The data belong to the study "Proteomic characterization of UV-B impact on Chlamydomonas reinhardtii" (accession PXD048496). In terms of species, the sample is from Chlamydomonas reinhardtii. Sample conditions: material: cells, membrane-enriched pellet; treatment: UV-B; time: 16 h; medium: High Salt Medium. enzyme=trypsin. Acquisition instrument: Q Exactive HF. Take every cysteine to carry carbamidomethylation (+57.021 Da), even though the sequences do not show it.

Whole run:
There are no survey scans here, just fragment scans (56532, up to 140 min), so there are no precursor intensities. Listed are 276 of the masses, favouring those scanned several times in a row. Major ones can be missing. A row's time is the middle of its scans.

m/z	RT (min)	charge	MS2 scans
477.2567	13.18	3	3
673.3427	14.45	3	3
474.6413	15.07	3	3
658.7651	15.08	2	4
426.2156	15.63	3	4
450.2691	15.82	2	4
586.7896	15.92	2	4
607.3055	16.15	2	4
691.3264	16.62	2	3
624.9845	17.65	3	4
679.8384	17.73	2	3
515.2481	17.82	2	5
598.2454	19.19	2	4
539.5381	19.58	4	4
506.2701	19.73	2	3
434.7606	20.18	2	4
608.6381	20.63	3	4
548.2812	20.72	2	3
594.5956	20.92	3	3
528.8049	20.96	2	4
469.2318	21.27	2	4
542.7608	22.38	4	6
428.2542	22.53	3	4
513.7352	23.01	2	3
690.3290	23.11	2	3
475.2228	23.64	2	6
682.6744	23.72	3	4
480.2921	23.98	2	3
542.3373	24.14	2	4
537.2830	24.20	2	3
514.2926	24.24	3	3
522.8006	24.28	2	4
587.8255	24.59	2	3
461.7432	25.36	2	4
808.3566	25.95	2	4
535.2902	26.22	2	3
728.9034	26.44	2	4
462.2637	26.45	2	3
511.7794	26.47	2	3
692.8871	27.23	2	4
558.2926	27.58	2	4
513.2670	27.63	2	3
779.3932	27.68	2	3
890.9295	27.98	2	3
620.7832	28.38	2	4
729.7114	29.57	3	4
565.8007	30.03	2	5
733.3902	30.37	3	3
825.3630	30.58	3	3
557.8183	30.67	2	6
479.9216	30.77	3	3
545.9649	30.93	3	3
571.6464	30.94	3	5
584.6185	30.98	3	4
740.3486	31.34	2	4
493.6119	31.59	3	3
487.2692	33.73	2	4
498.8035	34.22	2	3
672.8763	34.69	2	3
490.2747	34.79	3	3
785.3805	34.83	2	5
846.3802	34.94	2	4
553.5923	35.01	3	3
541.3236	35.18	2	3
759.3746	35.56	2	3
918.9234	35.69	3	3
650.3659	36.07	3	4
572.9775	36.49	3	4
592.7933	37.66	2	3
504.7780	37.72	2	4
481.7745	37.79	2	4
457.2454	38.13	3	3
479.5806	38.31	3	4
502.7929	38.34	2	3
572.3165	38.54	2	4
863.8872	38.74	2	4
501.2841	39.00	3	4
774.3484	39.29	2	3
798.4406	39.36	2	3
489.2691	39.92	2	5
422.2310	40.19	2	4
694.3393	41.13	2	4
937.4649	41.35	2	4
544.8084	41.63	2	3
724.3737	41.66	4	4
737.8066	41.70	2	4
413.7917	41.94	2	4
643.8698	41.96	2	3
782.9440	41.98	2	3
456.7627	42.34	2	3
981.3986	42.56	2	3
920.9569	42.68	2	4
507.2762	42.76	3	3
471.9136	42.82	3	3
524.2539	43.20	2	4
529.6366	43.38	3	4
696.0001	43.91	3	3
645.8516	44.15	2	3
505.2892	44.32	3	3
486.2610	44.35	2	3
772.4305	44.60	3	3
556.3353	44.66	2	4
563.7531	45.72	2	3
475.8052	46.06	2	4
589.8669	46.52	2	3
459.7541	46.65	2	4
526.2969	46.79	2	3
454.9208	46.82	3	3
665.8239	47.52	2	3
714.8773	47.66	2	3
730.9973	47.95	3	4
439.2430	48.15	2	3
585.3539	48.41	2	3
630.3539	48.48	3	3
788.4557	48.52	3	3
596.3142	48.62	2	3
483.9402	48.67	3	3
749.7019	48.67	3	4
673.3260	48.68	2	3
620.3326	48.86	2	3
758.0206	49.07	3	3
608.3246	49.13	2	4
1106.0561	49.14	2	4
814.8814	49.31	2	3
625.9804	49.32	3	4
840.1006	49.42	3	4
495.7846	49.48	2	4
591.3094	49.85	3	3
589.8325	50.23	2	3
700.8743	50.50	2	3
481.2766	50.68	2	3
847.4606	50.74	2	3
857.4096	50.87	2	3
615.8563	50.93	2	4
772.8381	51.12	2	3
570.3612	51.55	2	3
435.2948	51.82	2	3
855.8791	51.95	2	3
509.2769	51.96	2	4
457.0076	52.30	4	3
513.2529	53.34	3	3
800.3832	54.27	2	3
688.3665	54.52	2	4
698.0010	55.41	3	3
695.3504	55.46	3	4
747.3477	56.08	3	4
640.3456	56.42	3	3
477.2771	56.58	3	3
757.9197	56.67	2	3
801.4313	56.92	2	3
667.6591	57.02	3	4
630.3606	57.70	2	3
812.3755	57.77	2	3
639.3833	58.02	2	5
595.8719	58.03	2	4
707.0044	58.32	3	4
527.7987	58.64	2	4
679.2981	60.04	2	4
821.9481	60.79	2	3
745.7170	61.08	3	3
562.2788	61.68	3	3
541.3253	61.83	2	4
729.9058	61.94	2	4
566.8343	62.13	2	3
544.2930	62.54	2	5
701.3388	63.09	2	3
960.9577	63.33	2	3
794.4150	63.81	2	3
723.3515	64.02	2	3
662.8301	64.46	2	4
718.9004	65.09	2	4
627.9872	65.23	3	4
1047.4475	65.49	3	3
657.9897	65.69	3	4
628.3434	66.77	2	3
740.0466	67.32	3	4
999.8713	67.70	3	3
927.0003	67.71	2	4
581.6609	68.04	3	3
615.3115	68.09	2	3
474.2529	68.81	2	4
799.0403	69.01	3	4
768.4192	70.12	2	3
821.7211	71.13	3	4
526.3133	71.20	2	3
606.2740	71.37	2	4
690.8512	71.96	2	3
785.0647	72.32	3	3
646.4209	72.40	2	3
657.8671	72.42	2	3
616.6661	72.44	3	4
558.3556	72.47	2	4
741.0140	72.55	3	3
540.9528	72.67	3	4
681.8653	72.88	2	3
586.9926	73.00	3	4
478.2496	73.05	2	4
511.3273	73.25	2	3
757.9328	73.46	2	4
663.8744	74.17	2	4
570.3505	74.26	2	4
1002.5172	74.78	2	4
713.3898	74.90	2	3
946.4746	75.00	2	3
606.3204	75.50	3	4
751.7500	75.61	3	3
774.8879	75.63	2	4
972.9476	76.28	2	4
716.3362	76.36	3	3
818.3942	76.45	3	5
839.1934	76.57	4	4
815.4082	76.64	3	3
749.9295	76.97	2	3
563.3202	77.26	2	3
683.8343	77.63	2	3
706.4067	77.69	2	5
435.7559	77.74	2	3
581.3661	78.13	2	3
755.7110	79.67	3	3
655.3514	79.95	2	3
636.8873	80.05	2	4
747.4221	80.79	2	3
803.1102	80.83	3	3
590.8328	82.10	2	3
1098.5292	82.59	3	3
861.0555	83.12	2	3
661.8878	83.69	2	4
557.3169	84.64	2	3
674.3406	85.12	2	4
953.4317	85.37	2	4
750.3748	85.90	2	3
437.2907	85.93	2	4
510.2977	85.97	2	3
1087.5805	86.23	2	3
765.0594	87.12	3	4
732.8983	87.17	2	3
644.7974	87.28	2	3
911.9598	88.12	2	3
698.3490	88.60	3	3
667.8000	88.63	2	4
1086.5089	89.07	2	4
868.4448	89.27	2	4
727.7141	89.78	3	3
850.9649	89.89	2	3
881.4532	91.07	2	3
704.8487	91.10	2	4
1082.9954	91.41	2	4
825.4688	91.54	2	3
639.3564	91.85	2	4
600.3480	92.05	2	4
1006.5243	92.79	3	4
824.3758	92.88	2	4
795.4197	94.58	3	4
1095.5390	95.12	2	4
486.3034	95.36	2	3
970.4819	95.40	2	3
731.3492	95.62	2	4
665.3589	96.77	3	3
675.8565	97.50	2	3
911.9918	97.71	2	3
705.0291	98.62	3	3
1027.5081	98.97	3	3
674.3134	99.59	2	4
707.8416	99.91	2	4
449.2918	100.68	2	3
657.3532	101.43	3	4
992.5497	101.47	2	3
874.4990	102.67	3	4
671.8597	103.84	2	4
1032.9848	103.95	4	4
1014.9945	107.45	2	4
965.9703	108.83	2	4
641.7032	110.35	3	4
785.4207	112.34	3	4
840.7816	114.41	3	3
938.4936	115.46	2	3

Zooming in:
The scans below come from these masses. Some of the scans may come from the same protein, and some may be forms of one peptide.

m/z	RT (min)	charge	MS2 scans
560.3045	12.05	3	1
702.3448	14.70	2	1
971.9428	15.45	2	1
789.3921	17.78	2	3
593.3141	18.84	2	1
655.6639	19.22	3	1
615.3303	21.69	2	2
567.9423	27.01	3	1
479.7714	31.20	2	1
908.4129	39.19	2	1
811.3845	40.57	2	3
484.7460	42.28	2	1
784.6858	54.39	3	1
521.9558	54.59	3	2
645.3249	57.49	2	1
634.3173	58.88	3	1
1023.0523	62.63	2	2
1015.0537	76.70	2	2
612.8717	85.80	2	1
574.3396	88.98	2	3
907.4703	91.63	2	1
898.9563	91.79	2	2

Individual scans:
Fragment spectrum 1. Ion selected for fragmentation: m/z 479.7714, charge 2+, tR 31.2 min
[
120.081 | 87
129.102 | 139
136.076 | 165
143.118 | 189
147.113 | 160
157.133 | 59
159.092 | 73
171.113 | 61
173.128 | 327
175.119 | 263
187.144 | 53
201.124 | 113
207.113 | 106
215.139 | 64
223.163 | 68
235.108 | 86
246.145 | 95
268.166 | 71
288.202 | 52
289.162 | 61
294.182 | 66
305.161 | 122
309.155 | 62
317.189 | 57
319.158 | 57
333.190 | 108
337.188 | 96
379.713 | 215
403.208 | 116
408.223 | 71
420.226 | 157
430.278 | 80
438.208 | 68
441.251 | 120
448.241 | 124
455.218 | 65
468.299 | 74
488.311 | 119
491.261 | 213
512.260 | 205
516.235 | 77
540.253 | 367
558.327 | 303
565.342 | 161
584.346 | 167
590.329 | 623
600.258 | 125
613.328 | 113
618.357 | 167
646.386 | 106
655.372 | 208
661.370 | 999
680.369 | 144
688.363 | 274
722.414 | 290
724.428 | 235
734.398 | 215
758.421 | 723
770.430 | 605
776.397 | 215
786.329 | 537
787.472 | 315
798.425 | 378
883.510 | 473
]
Potential peptides:
1. SLPAVASWK (prob. 99%)
Source protein: Phosphoserine aminotransferase (CHLRE_07g331550v5, A8IH03)
Peak labels: 147.113 -> y(1); 333.190 -> y(2); 420.226 -> y(3); 491.261 -> y(4); 590.329 -> y(5); 661.370 -> y(6); 758.421 -> y(7); 379.713 -> y(7)²⁺; 201.124 -> b(2); 129.102 -> y(1)-H2O; 173.128 -> a(2); 268.166 -> int PAV; 159.092 -> immonium W

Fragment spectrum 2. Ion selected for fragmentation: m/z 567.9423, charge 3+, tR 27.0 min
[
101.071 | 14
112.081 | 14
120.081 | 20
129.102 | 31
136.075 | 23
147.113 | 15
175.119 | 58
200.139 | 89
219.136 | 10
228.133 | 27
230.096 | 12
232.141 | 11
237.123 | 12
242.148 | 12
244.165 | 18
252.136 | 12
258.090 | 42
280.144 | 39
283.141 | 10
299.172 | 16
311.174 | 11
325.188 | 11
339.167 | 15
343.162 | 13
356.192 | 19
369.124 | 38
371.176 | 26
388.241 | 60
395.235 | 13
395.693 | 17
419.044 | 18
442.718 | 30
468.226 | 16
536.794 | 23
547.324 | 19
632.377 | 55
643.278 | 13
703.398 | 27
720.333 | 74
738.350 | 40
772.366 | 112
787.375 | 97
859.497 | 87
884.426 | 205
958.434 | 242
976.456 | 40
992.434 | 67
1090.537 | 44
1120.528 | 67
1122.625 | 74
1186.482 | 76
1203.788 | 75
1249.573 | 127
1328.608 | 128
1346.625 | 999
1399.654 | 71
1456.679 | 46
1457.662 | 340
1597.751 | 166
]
Potential peptides:
1. NLQPCLWSAEDGRR (prob. 99%)
Source protein: Eukaryotic translation initiation factor 3 subunit I (CHLRE_03g194400v5, A8IWL4)
Peak labels: 175.119 -> y(1); 388.241 -> y(3); 252.136 -> y(4)²⁺; 395.693 -> y(7)²⁺; 976.456 -> y(8); 1249.573 -> y(10); 1346.625 -> y(11); 228.133 -> b(2); 356.192 -> b(3); 772.366 -> y(7)-H2O; 1328.608 -> y(11)-H2O; 1456.679 -> y(12)-H2O; 1457.662 -> y(12)-NH3; 339.167 -> b(3)-NH3; 200.139 -> a(2); 230.096 -> int PC-CO; 242.148 -> int LQ; 258.090 -> int PC; 371.176 -> int PCL; 101.071 -> immonium Q

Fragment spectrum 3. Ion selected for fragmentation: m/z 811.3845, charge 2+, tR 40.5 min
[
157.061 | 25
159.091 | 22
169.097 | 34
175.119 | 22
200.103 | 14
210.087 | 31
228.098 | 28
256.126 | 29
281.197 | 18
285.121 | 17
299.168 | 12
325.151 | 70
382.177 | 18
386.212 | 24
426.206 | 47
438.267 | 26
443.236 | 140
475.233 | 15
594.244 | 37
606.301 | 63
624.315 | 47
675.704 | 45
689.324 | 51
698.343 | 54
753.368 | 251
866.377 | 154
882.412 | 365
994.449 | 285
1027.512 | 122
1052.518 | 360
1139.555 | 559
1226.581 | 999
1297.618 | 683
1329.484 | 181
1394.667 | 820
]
Potential peptides:
1. [Formyl]-QAPASSGIEFYGPNR (prob. 85%)
2. none of these (prob. 15%)
Source protein: Chlorophyll a-b binding protein, chloroplastic (LhcII-1.3, Q93WL4)
Peak labels: 175.119 -> y(1); 386.212 -> y(3); 443.236 -> y(4); 606.301 -> y(5); 753.368 -> y(6); 882.412 -> y(7); 1052.518 -> y(9); 1139.555 -> y(10); 1226.581 -> y(11); 1297.618 -> y(12); 1394.667 -> y(13); 157.061 -> b(1); 228.098 -> b(2); 325.151 -> b(3); 426.206 -> y(4)-NH3; 689.324 -> y(13)-NH3²⁺; 210.087 -> b(2)-H2O; 200.103 -> a(2); 169.097 -> int AP

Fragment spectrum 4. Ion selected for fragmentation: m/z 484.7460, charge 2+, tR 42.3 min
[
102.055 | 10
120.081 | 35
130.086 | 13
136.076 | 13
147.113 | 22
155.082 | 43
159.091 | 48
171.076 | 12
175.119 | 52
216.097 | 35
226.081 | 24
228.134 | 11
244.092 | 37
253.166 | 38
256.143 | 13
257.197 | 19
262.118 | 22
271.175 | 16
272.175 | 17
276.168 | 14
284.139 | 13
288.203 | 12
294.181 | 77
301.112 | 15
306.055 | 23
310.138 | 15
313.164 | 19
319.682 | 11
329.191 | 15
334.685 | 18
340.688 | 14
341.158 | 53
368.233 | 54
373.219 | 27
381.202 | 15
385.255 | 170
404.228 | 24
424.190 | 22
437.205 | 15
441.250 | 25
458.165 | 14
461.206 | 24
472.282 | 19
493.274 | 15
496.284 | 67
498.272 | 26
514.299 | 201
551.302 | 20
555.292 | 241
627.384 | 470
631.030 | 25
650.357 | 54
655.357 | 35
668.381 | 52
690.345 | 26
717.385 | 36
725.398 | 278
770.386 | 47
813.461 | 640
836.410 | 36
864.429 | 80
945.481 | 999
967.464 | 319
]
Potential peptides:
1. NEGLGGFFK (prob. 99%)
Source protein: Mitochondrial carrier protein (CHLRE_02g094250v5, A0A2K3E1H9)
Peak labels: 147.113 -> y(1); 294.181 -> y(2); 441.250 -> y(3); 498.272 -> y(4); 555.292 -> y(5); 668.381 -> y(6); 725.398 -> y(7); 244.092 -> b(2); 301.112 -> b(3); 130.086 -> y(1)-NH3; 276.168 -> y(2)-H2O; 226.081 -> b(2)-H2O; 216.097 -> a(2); 102.055 -> immonium E; 120.081 -> immonium F
Likely interfering peptide: GPWLEPLR (2+, m/z 484.27): 155.082 -> b(2); 175.119 -> y(1); 288.203 -> y(2); 341.158 -> b(3); 385.255 -> y(3); 514.299 -> y(4); 627.384 -> y(5); 813.461 -> y(6)

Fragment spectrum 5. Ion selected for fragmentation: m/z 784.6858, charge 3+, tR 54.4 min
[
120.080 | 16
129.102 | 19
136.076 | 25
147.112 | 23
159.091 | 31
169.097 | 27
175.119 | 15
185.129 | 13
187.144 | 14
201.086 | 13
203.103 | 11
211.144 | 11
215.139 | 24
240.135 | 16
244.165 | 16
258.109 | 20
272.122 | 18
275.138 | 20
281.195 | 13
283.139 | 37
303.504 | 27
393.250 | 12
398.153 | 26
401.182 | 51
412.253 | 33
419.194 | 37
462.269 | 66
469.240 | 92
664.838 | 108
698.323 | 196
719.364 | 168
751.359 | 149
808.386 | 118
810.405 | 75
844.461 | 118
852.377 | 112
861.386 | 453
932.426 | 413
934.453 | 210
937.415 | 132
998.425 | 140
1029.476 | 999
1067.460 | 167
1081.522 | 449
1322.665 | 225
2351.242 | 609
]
Potential peptides:
1. VPEPAAGEGEEAADPAYGGRFDF (prob. 90%)
Source protein: non-specific serine/threonine protein kinase (CHLRE_12g549750v5, A8IYG8)
Peak labels: 698.323 -> y(6); 861.386 -> y(7); 932.426 -> y(8); 1029.476 -> y(9); 751.359 -> b(8); 808.386 -> b(9); 937.415 -> b(10); 169.097 -> int PA; 201.086 -> int EA; 240.135 -> int PAA; 258.109 -> int AGE; 272.122 -> int EAA; 120.080 -> immonium F; 136.076 -> immonium Y

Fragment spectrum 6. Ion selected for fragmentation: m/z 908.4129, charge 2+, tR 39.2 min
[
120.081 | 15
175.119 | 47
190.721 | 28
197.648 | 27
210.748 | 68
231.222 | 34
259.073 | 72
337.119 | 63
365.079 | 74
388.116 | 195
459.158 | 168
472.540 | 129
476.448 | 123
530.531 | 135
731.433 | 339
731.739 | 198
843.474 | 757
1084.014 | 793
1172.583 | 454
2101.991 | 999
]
Potential peptides: none found

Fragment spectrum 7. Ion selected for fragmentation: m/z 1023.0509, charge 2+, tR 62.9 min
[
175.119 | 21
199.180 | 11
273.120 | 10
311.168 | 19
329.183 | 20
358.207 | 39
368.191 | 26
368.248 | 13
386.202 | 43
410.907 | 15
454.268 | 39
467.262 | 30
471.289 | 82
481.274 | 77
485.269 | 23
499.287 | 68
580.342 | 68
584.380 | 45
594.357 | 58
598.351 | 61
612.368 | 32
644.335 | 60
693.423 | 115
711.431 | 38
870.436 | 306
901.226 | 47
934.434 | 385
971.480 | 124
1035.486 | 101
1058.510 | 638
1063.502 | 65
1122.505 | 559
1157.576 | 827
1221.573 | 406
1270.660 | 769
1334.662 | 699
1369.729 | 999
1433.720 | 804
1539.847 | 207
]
Potential peptides:
1. ILGGTGIVIVSTPEGLM[Oxidation]TDR (prob. 90%)
Source protein: Small ribosomal subunit protein uS8c (rps8, P59775)
Peak labels: 175.119 -> y(1); 934.434 -> y(8); 1035.486 -> y(9); 1122.505 -> y(10); 1221.573 -> y(11); 1334.662 -> y(12); 1433.720 -> y(13); 499.287 -> b(6); 612.368 -> b(7); 711.431 -> b(8); 273.120 -> y(2)-NH3; 644.335 -> y(6)-CH4SO; 971.480 -> y(9)-CH4SO; 1058.510 -> y(10)-CH4SO; 1157.576 -> y(11)-CH4SO; 1270.660 -> y(12)-CH4SO; 1369.729 -> y(13)-CH4SO; 481.274 -> b(6)-H2O; 594.357 -> b(7)-H2O; 693.423 -> b(8)-H2O; 199.180 -> a(2); 471.289 -> a(6); 329.183 -> int LGGT

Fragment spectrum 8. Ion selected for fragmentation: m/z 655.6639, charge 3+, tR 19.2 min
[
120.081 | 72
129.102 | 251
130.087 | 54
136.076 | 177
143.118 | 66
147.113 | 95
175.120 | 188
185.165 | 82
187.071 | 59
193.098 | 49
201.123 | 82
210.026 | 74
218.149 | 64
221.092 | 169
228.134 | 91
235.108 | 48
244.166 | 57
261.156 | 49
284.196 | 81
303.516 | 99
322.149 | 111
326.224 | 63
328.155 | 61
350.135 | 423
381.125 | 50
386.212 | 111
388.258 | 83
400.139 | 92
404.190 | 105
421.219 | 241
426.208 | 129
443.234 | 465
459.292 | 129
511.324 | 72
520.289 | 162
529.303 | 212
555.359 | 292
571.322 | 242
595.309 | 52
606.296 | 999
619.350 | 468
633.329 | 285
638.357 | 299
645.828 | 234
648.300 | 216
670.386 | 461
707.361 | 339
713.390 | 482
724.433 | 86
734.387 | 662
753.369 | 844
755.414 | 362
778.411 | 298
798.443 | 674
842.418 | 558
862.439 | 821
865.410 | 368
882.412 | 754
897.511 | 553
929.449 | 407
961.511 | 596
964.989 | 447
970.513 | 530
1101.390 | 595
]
Against scan 3, this peptide measures about 343.22 Da heavier. Recurring here: that scan's y(1), y(3), y(4), y(5), y(6) and y(7). Shifted by that mass: scan 3's b(2) to 571.322 (b(6) here).
Potential peptides:
1. TAAKQAPASSGIEFYGPNR (prob. 90%)
Source protein: Chlorophyll a-b binding protein, chloroplastic (LhcII-1.3, Q93WL4)
Peak labels: 175.120 -> y(1); 386.212 -> y(3); 443.234 -> y(4); 606.296 -> y(5); 753.369 -> y(6); 882.412 -> y(7); 571.322 -> b(6); 970.513 -> b(11); 426.208 -> y(4)-NH3; 120.081 -> immonium F; 136.076 -> immonium Y
Likely interfering peptide: YGEVQDVVVM[Oxidation]R (2+, m/z 655.83): 221.092 -> b(2); 350.135 -> b(3); 520.289 -> y(4); 734.387 -> y(6); 961.511 -> y(8)

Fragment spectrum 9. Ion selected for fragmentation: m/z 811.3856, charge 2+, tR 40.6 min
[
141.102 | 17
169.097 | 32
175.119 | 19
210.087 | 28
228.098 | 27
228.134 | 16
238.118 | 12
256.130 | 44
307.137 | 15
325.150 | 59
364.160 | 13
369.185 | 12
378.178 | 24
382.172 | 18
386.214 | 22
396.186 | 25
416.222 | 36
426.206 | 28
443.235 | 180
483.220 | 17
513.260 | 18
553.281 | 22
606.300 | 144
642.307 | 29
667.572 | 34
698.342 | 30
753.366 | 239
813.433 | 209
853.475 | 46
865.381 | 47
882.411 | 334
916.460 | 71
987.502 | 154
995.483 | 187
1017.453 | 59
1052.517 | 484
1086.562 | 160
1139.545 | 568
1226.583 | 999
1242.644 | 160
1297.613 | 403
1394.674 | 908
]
The same precursor as scan 3 and at about the same time. Shared peaks include that scan's y(5), y(6), y(7), y(9), y(10), y(11), y(12) and y(13).
Potential peptides:
1. [Formyl]-QAPASSGIEFYGPNR (prob. 80%)
2. none of these (prob. 20%)
Source protein: Chlorophyll a-b binding protein, chloroplastic (LhcII-1.3, Q93WL4), if the peptide is right
Peak labels: 175.119 -> y(1); 386.214 -> y(3); 443.235 -> y(4); 606.300 -> y(5); 753.366 -> y(6); 882.411 -> y(7); 995.483 -> y(8); 1052.517 -> y(9); 1139.545 -> y(10); 1226.583 -> y(11); 1297.613 -> y(12); 1394.674 -> y(13); 228.098 -> b(2); 325.150 -> b(3); 396.186 -> b(4); 483.220 -> b(5); 369.185 -> y(3)-NH3; 426.206 -> y(4)-NH3; 865.381 -> y(7)-NH3; 210.087 -> b(2)-H2O; 307.137 -> b(3)-H2O; 378.178 -> b(4)-H2O; 141.102 -> int AP-CO; 169.097 -> int AP; 238.118 -> int PAS-H2O; 256.130 -> int PAS

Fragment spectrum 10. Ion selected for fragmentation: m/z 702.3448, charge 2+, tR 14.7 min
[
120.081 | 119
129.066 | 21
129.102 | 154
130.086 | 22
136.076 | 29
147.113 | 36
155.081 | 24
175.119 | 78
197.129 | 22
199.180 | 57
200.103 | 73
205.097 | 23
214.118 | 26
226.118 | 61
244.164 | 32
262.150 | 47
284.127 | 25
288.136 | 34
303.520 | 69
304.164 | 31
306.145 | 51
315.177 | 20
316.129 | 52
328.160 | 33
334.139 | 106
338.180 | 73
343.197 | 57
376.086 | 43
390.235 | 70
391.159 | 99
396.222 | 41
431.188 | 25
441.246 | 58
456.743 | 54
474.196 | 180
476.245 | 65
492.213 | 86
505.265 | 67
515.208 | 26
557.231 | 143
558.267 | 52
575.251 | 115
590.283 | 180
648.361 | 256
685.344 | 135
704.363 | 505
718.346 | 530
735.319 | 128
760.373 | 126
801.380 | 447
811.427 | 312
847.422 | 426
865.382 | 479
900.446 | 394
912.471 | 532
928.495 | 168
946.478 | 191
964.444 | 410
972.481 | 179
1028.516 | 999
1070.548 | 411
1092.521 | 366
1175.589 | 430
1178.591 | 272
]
Potential peptides:
1. [Formyl]-GTFGTTYSATNKK (prob. 65%)
2. GT[Formyl]FGTTYSATNKK (prob. 5%)
3. none of these (prob. 30%)
Source protein: Uncharacterized protein (CHLRE_17g705000v5, A8IPQ9), if the peptide is right
Peak labels (first sequence): 147.113 -> y(1); 648.361 -> y(6); 811.427 -> y(7); 912.471 -> y(8); 456.743 -> y(8)²⁺; 1070.548 -> y(10); 334.139 -> b(3); 391.159 -> b(4); 492.213 -> b(5); 129.102 -> y(1)-H2O; 130.086 -> y(1)-NH3; 316.129 -> b(3)-H2O; 474.196 -> b(5)-H2O; 575.251 -> b(6)-H2O; 306.145 -> a(3); 120.081 -> immonium F; 136.076 -> immonium Y

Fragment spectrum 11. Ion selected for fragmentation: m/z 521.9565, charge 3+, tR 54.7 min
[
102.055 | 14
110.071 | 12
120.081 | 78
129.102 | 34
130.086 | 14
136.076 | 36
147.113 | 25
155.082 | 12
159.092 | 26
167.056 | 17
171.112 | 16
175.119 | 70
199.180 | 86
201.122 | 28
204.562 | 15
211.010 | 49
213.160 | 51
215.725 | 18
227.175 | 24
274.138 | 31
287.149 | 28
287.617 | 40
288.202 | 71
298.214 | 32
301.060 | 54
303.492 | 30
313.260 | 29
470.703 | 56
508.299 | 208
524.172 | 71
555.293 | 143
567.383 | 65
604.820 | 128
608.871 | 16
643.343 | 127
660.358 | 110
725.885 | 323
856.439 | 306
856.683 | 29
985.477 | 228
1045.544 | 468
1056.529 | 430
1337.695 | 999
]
Potential peptides:
1. LIEVFRYPEELR (prob. 99%)
Source protein: 5'-nucleotidase (CHLRE_10g456900v5, A0A2K3DBK2)
Peak labels: 175.119 -> y(1); 288.202 -> y(2); 643.343 -> y(5); 555.293 -> y(8)²⁺; 604.820 -> y(9)²⁺; 1337.695 -> y(10); 725.885 -> y(11)²⁺; 227.175 -> b(2); 199.180 -> a(2); 102.055 -> immonium E; 120.081 -> immonium F; 136.076 -> immonium Y

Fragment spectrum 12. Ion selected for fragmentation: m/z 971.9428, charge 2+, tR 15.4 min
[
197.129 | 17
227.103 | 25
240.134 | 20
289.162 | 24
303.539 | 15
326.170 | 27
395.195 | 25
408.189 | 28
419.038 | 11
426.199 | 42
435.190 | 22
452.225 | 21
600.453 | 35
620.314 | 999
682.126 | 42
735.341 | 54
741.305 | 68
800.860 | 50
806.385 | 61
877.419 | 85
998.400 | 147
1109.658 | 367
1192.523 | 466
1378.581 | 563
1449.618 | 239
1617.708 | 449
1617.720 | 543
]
Against scan 5, the neutral mass is about 409.16 Da lighter. Shifted by that mass: that scan's y(6) to 289.162 (y(3) here), y(7) to 452.225 (y(4) here), y(9) to 620.314 (y(6) here).
Potential peptides:
1. VPEPAAGEGEEAADPAYGGR (prob. 99%)
Source protein: non-specific serine/threonine protein kinase (CHLRE_12g549750v5, A8IYG8)
Peak labels: 289.162 -> y(3); 452.225 -> y(4); 620.314 -> y(6); 735.341 -> y(7); 806.385 -> y(8); 877.419 -> y(9); 1192.523 -> y(12); 1378.581 -> y(14); 1449.618 -> y(15); 1617.708 -> y(17); 197.129 -> b(2); 326.170 -> b(3); 227.103 -> int PE; 240.134 -> int PAA; 395.195 -> int PEPA; 426.199 -> int PAAGE

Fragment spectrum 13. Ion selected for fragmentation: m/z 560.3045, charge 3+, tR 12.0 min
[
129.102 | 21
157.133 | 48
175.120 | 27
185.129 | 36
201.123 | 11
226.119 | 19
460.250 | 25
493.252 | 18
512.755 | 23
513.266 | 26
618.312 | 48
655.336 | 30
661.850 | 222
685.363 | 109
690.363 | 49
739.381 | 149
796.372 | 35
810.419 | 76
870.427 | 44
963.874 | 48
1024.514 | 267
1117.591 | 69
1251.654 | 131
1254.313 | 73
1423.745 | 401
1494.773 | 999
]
Potential peptides:
1. ALATAARPGGQPQVADR (prob. 99%)
Source protein: Uncharacterized protein (CHLRE_01g012350v5, A0A2K3E5I9)
Peak labels: 175.120 -> y(1); 460.250 -> y(4); 685.363 -> y(6); 1024.514 -> y(10); 512.755 -> y(10)²⁺; 1251.654 -> y(12); 661.850 -> y(13)²⁺; 1423.745 -> y(14); 1494.773 -> y(15); 185.129 -> b(2); 739.381 -> y(15)-NH3²⁺; 157.133 -> a(2); 226.119 -> int QP

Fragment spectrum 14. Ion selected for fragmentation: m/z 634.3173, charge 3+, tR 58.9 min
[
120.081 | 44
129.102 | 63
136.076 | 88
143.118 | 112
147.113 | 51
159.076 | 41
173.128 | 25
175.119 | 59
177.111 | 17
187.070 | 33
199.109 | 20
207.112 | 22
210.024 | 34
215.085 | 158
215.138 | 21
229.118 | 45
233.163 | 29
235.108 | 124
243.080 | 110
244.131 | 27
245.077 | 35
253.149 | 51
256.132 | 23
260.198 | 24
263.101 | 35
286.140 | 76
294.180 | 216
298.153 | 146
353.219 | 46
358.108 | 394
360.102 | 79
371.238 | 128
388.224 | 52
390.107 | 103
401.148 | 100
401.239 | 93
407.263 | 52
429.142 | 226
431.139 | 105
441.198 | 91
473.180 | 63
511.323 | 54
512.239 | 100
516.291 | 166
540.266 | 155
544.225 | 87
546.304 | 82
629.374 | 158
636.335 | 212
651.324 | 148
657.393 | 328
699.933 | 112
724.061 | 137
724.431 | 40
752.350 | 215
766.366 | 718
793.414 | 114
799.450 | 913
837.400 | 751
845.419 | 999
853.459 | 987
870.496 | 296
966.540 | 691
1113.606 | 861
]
Potential peptides:
1. GLDIDNCFISHIQVNR (prob. 99%)
Source protein: Uncharacterized protein (CHLRE_13g568900v5, A8HS59)
Peak labels: 175.119 -> y(1); 388.224 -> y(3); 516.291 -> y(4); 629.374 -> y(5); 853.459 -> y(7); 966.540 -> y(8); 1113.606 -> y(9); 286.140 -> b(3); 143.118 -> a(2); 390.107 -> int DNC; 120.081 -> immonium F

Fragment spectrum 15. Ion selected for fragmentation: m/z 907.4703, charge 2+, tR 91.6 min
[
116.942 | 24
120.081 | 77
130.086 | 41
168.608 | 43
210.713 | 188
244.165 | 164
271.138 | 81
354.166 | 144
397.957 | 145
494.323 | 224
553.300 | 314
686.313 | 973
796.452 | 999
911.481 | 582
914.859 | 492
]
Potential peptides:
1. QELFNALSDPALGVDPK (prob. 60%)
2. none of these (prob. 40%)
Source protein: Uncharacterized protein (CHLRE_17g705000v5, A8IPQ9), if the peptide is right
Peak labels: 244.165 -> y(2); 796.452 -> y(8); 911.481 -> y(9); 130.086 -> y(1)-NH3; 354.166 -> b(3)-NH3; 686.313 -> b(6)-NH3; 553.300 -> int PALGVD; 120.081 -> immonium F

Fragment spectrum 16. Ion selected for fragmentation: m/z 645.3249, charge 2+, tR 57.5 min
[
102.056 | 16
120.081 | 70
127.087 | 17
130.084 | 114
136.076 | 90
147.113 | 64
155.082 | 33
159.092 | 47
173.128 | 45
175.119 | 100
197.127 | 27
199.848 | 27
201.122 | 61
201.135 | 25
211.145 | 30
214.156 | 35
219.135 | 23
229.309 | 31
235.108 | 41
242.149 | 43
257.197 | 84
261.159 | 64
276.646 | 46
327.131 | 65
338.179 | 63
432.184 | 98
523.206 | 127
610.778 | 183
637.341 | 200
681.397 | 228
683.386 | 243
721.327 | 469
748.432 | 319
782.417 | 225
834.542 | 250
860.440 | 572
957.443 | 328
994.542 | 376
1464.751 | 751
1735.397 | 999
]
Potential peptides: no confident match

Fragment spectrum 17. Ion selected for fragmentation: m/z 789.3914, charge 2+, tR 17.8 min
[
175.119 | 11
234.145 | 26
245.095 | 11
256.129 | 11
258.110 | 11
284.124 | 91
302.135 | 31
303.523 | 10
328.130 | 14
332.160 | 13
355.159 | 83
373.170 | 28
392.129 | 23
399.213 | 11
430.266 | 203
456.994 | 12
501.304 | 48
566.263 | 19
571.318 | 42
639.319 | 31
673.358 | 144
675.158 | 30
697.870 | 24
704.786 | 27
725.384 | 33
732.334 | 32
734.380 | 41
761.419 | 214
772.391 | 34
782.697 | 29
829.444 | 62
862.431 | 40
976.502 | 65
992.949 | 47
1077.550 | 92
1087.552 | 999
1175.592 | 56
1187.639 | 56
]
Potential peptides:
1. [Formyl]-TATAQTTNPYAPVSK (prob. 85%)
2. none of these (prob. 15%)
Source protein: Uncharacterized protein (CHLRE_17g705000v5, A8IPQ9)
Peak labels: 234.145 -> y(2); 430.266 -> y(4); 501.304 -> y(5); 761.419 -> y(7); 976.502 -> y(9); 1077.550 -> y(10); 302.135 -> b(3); 373.170 -> b(4); 284.124 -> b(3)-H2O; 355.159 -> b(4)-H2O; 332.160 -> int PYA

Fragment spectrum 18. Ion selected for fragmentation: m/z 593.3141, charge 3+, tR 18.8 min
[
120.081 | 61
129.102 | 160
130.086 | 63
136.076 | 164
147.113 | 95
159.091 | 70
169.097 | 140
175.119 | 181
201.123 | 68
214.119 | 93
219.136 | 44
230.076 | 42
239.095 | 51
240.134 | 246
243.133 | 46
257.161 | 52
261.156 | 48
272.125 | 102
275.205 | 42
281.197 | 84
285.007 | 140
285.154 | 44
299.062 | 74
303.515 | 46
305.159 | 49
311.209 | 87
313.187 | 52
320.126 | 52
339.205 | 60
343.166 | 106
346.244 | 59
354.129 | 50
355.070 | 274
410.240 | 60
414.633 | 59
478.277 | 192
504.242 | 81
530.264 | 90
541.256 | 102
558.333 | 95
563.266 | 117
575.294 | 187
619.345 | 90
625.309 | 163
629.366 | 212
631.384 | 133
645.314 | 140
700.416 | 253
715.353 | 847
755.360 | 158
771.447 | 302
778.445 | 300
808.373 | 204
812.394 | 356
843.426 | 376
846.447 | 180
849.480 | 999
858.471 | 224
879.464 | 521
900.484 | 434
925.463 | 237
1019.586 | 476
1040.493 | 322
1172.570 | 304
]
Potential peptides: not identified

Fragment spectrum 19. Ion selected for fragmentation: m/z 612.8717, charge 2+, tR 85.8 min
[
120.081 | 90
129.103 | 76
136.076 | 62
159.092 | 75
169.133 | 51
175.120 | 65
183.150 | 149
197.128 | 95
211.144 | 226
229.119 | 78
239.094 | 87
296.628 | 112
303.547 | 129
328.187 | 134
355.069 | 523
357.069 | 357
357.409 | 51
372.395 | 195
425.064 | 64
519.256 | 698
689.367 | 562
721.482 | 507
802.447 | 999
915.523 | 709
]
Potential peptides:
1. VPLILGIWGEK (prob. 99%)
Source protein: Ribulose bisphosphate carboxylase/oxygenase activase, chloroplastic (CHLRE_17g718950v5, A0A2K3CQ57)
Peak labels: 519.256 -> y(4); 689.367 -> y(6); 802.447 -> y(7); 915.523 -> y(8); 197.128 -> b(2); 129.103 -> y(1)-H2O; 169.133 -> a(2); 183.150 -> int PL-CO; 211.144 -> int PL; 159.092 -> immonium W

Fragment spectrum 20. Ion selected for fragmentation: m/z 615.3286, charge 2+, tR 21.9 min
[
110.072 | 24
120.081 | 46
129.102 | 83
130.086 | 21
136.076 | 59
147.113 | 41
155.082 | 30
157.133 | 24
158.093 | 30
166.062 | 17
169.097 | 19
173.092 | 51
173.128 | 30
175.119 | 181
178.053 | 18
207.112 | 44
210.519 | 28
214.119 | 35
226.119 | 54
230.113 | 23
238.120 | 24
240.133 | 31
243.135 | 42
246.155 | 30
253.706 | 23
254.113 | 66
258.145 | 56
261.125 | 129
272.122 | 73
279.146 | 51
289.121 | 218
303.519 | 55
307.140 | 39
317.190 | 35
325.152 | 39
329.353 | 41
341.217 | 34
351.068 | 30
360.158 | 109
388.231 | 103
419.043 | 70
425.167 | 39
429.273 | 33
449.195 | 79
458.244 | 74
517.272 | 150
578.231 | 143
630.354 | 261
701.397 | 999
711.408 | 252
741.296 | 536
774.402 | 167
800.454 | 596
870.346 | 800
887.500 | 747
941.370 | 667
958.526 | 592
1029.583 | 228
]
Potential peptides:
1. EAAASVALEAAAR (prob. 99%)
Source protein: Uncharacterized protein (CHLRE_01g012350v5, A0A2K3E5I9)
Peak labels: 175.119 -> y(1); 246.155 -> y(2); 317.190 -> y(3); 388.231 -> y(4); 517.272 -> y(5); 630.354 -> y(6); 701.397 -> y(7); 800.454 -> y(8); 887.500 -> y(9); 958.526 -> y(10); 1029.583 -> y(11); 272.122 -> b(3); 158.093 -> y(1)-NH3; 254.113 -> b(3)-H2O; 325.152 -> b(4)-H2O; 173.092 -> a(2); 214.119 -> int AAA; 230.113 -> int AAS; 240.133 -> int ASV-H2O; 243.135 -> int LE; 258.145 -> int ASV

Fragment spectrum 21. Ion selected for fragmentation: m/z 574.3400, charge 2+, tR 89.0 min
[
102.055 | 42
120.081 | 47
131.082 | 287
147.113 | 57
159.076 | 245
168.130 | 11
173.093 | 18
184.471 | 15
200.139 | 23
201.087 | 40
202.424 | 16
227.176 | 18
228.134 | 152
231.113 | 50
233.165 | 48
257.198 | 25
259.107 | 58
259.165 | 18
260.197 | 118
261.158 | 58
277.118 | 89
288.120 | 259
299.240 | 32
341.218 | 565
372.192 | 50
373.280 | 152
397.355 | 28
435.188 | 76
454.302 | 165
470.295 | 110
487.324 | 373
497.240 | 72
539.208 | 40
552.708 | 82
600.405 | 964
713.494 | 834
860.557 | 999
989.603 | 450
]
Potential peptides:
1. SAEFILNLLK (prob. 99%)
Source protein: Uncharacterized protein (CHLRE_13g568900v5, A8HS59)
Peak labels: 147.113 -> y(1); 260.197 -> y(2); 373.280 -> y(3); 487.324 -> y(4); 600.405 -> y(5); 713.494 -> y(6); 860.557 -> y(7); 989.603 -> y(8); 159.076 -> b(2); 288.120 -> b(3); 435.188 -> b(4); 470.295 -> y(4)-NH3; 131.082 -> a(2); 173.093 -> int AE-CO; 200.139 -> int LN-CO; 201.087 -> int AE; 227.176 -> int IL; 228.134 -> int LN; 233.165 -> int FI-CO; 259.107 -> int EF-H2O; 261.158 -> int FI; 277.118 -> int EF; 341.218 -> int ILN; 454.302 -> int ILNL; 102.055 -> immonium E; 120.081 -> immonium F

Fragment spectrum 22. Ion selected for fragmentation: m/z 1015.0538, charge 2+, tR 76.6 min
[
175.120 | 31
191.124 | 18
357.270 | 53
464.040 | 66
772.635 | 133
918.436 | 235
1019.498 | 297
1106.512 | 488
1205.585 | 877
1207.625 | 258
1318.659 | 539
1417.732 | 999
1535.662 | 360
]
Against scan 7, the neutral mass is about 15.99 Da lighter. The peaks in common include scan 7's y(1). Shifted by that mass: scan 7's y(8) to 918.436, y(9) to 1019.498, y(10) to 1106.512, y(11) to 1205.585, y(12) to 1318.659.
Potential peptides:
1. ILGGTGIVIVSTPEGLMTDR (prob. 90%)
Source protein: Small ribosomal subunit protein uS8c (rps8, P59775)
Peak labels: 175.120 -> y(1); 918.436 -> y(8); 1019.498 -> y(9); 1106.512 -> y(10); 1205.585 -> y(11); 1318.659 -> y(12); 1417.732 -> y(13)

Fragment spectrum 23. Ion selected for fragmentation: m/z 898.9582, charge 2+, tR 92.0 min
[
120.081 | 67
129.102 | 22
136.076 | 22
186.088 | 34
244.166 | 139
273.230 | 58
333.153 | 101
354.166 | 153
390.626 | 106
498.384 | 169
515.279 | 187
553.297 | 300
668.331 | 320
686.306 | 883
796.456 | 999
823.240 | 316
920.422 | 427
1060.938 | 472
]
Potential peptides:
1. [Gln->pyro-Glu]-QELFNALSDPALGVDPK (prob. 90%)
Source protein: Uncharacterized protein (CHLRE_17g705000v5, A8IPQ9)
Peak labels: 244.166 -> y(2); 515.279 -> y(5); 796.456 -> y(8); 354.166 -> b(3); 129.102 -> y(1)-H2O; 186.088 -> int NA; 333.153 -> int FNA; 553.297 -> int PALGVD; 120.081 -> immonium F

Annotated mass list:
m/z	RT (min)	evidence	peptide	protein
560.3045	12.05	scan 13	ALATAARPGGQPQVADR	Uncharacterized protein (A0A2K3E5I9)
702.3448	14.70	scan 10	[Formyl]-GTFGTTYSATNKK (uncertain)	Uncharacterized protein (A8IPQ9), if the peptide is right
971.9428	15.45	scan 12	VPEPAAGEGEEAADPAYGGR	non-specific serine/threonine protein kinase (A8IYG8)
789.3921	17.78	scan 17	[Formyl]-TATAQTTNPYAPVSK	Uncharacterized protein (A8IPQ9)
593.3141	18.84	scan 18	unassigned	-
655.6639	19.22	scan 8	TAAKQAPASSGIEFYGPNR	LhcII-1.3
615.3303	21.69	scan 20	EAAASVALEAAAR	Uncharacterized protein (A0A2K3E5I9)
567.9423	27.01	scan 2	NLQPCLWSAEDGRR	Eukaryotic translation initiation factor 3 subunit I (A8IWL4)
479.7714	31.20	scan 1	SLPAVASWK	Phosphoserine aminotransferase (A8IH03)
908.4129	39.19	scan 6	unassigned	-
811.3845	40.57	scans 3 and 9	[Formyl]-QAPASSGIEFYGPNR	LhcII-1.3
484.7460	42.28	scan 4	NEGLGGFFK	Mitochondrial carrier protein (A0A2K3E1H9)
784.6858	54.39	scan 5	VPEPAAGEGEEAADPAYGGRFDF	non-specific serine/threonine protein kinase (A8IYG8)
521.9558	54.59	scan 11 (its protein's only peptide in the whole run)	LIEVFRYPEELR	5'-nucleotidase (A0A2K3DBK2) (rests on one peptide)
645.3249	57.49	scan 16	unassigned	-
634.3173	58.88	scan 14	GLDIDNCFISHIQVNR	Uncharacterized protein (A8HS59)
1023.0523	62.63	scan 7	ILGGTGIVIVSTPEGLM[Oxidation]TDR	rps8
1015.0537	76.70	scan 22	ILGGTGIVIVSTPEGLMTDR	rps8
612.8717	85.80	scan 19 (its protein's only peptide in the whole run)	VPLILGIWGEK	Ribulose bisphosphate carboxylase/oxygenase activase, chloroplastic (A0A2K3CQ57) (rests on one peptide)
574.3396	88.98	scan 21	SAEFILNLLK	Uncharacterized protein (A8HS59)
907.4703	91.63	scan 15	QELFNALSDPALGVDPK (uncertain)	Uncharacterized protein (A8IPQ9), if the peptide is right
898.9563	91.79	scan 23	[Gln->pyro-Glu]-QELFNALSDPALGVDPK	Uncharacterized protein (A8IPQ9)

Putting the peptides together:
- Scans 3 and 8: 2 peptides of Chlorophyll a-b binding protein, chloroplastic (LhcII-1.3, Q93WL4). These scans cover residues 27-45 of its 257 residues. Scan 9 may belong here too.
- Scans 5 and 12: 2 peptides of non-specific serine/threonine protein kinase (CHLRE_12g549750v5, A8IYG8). These scans cover residues 311-333 of its 333 residues.
- Scans 13 and 20: 2 peptides of Uncharacterized protein (CHLRE_01g012350v5, A0A2K3E5I9). These scans cover residues 190-202 and 1059-1075 of its 1513 residues.
- Scans 14 and 21: 2 peptides of Uncharacterized protein (CHLRE_13g568900v5, A8HS59). These scans cover residues 89-98 and 108-123 of its 186 residues.
- Scans 17 and 23: 2 peptides of Uncharacterized protein (CHLRE_17g705000v5, A8IPQ9). These scans cover residues 136-150 and 568-584 of its 613 residues. Scans 10 and 15 may belong here too.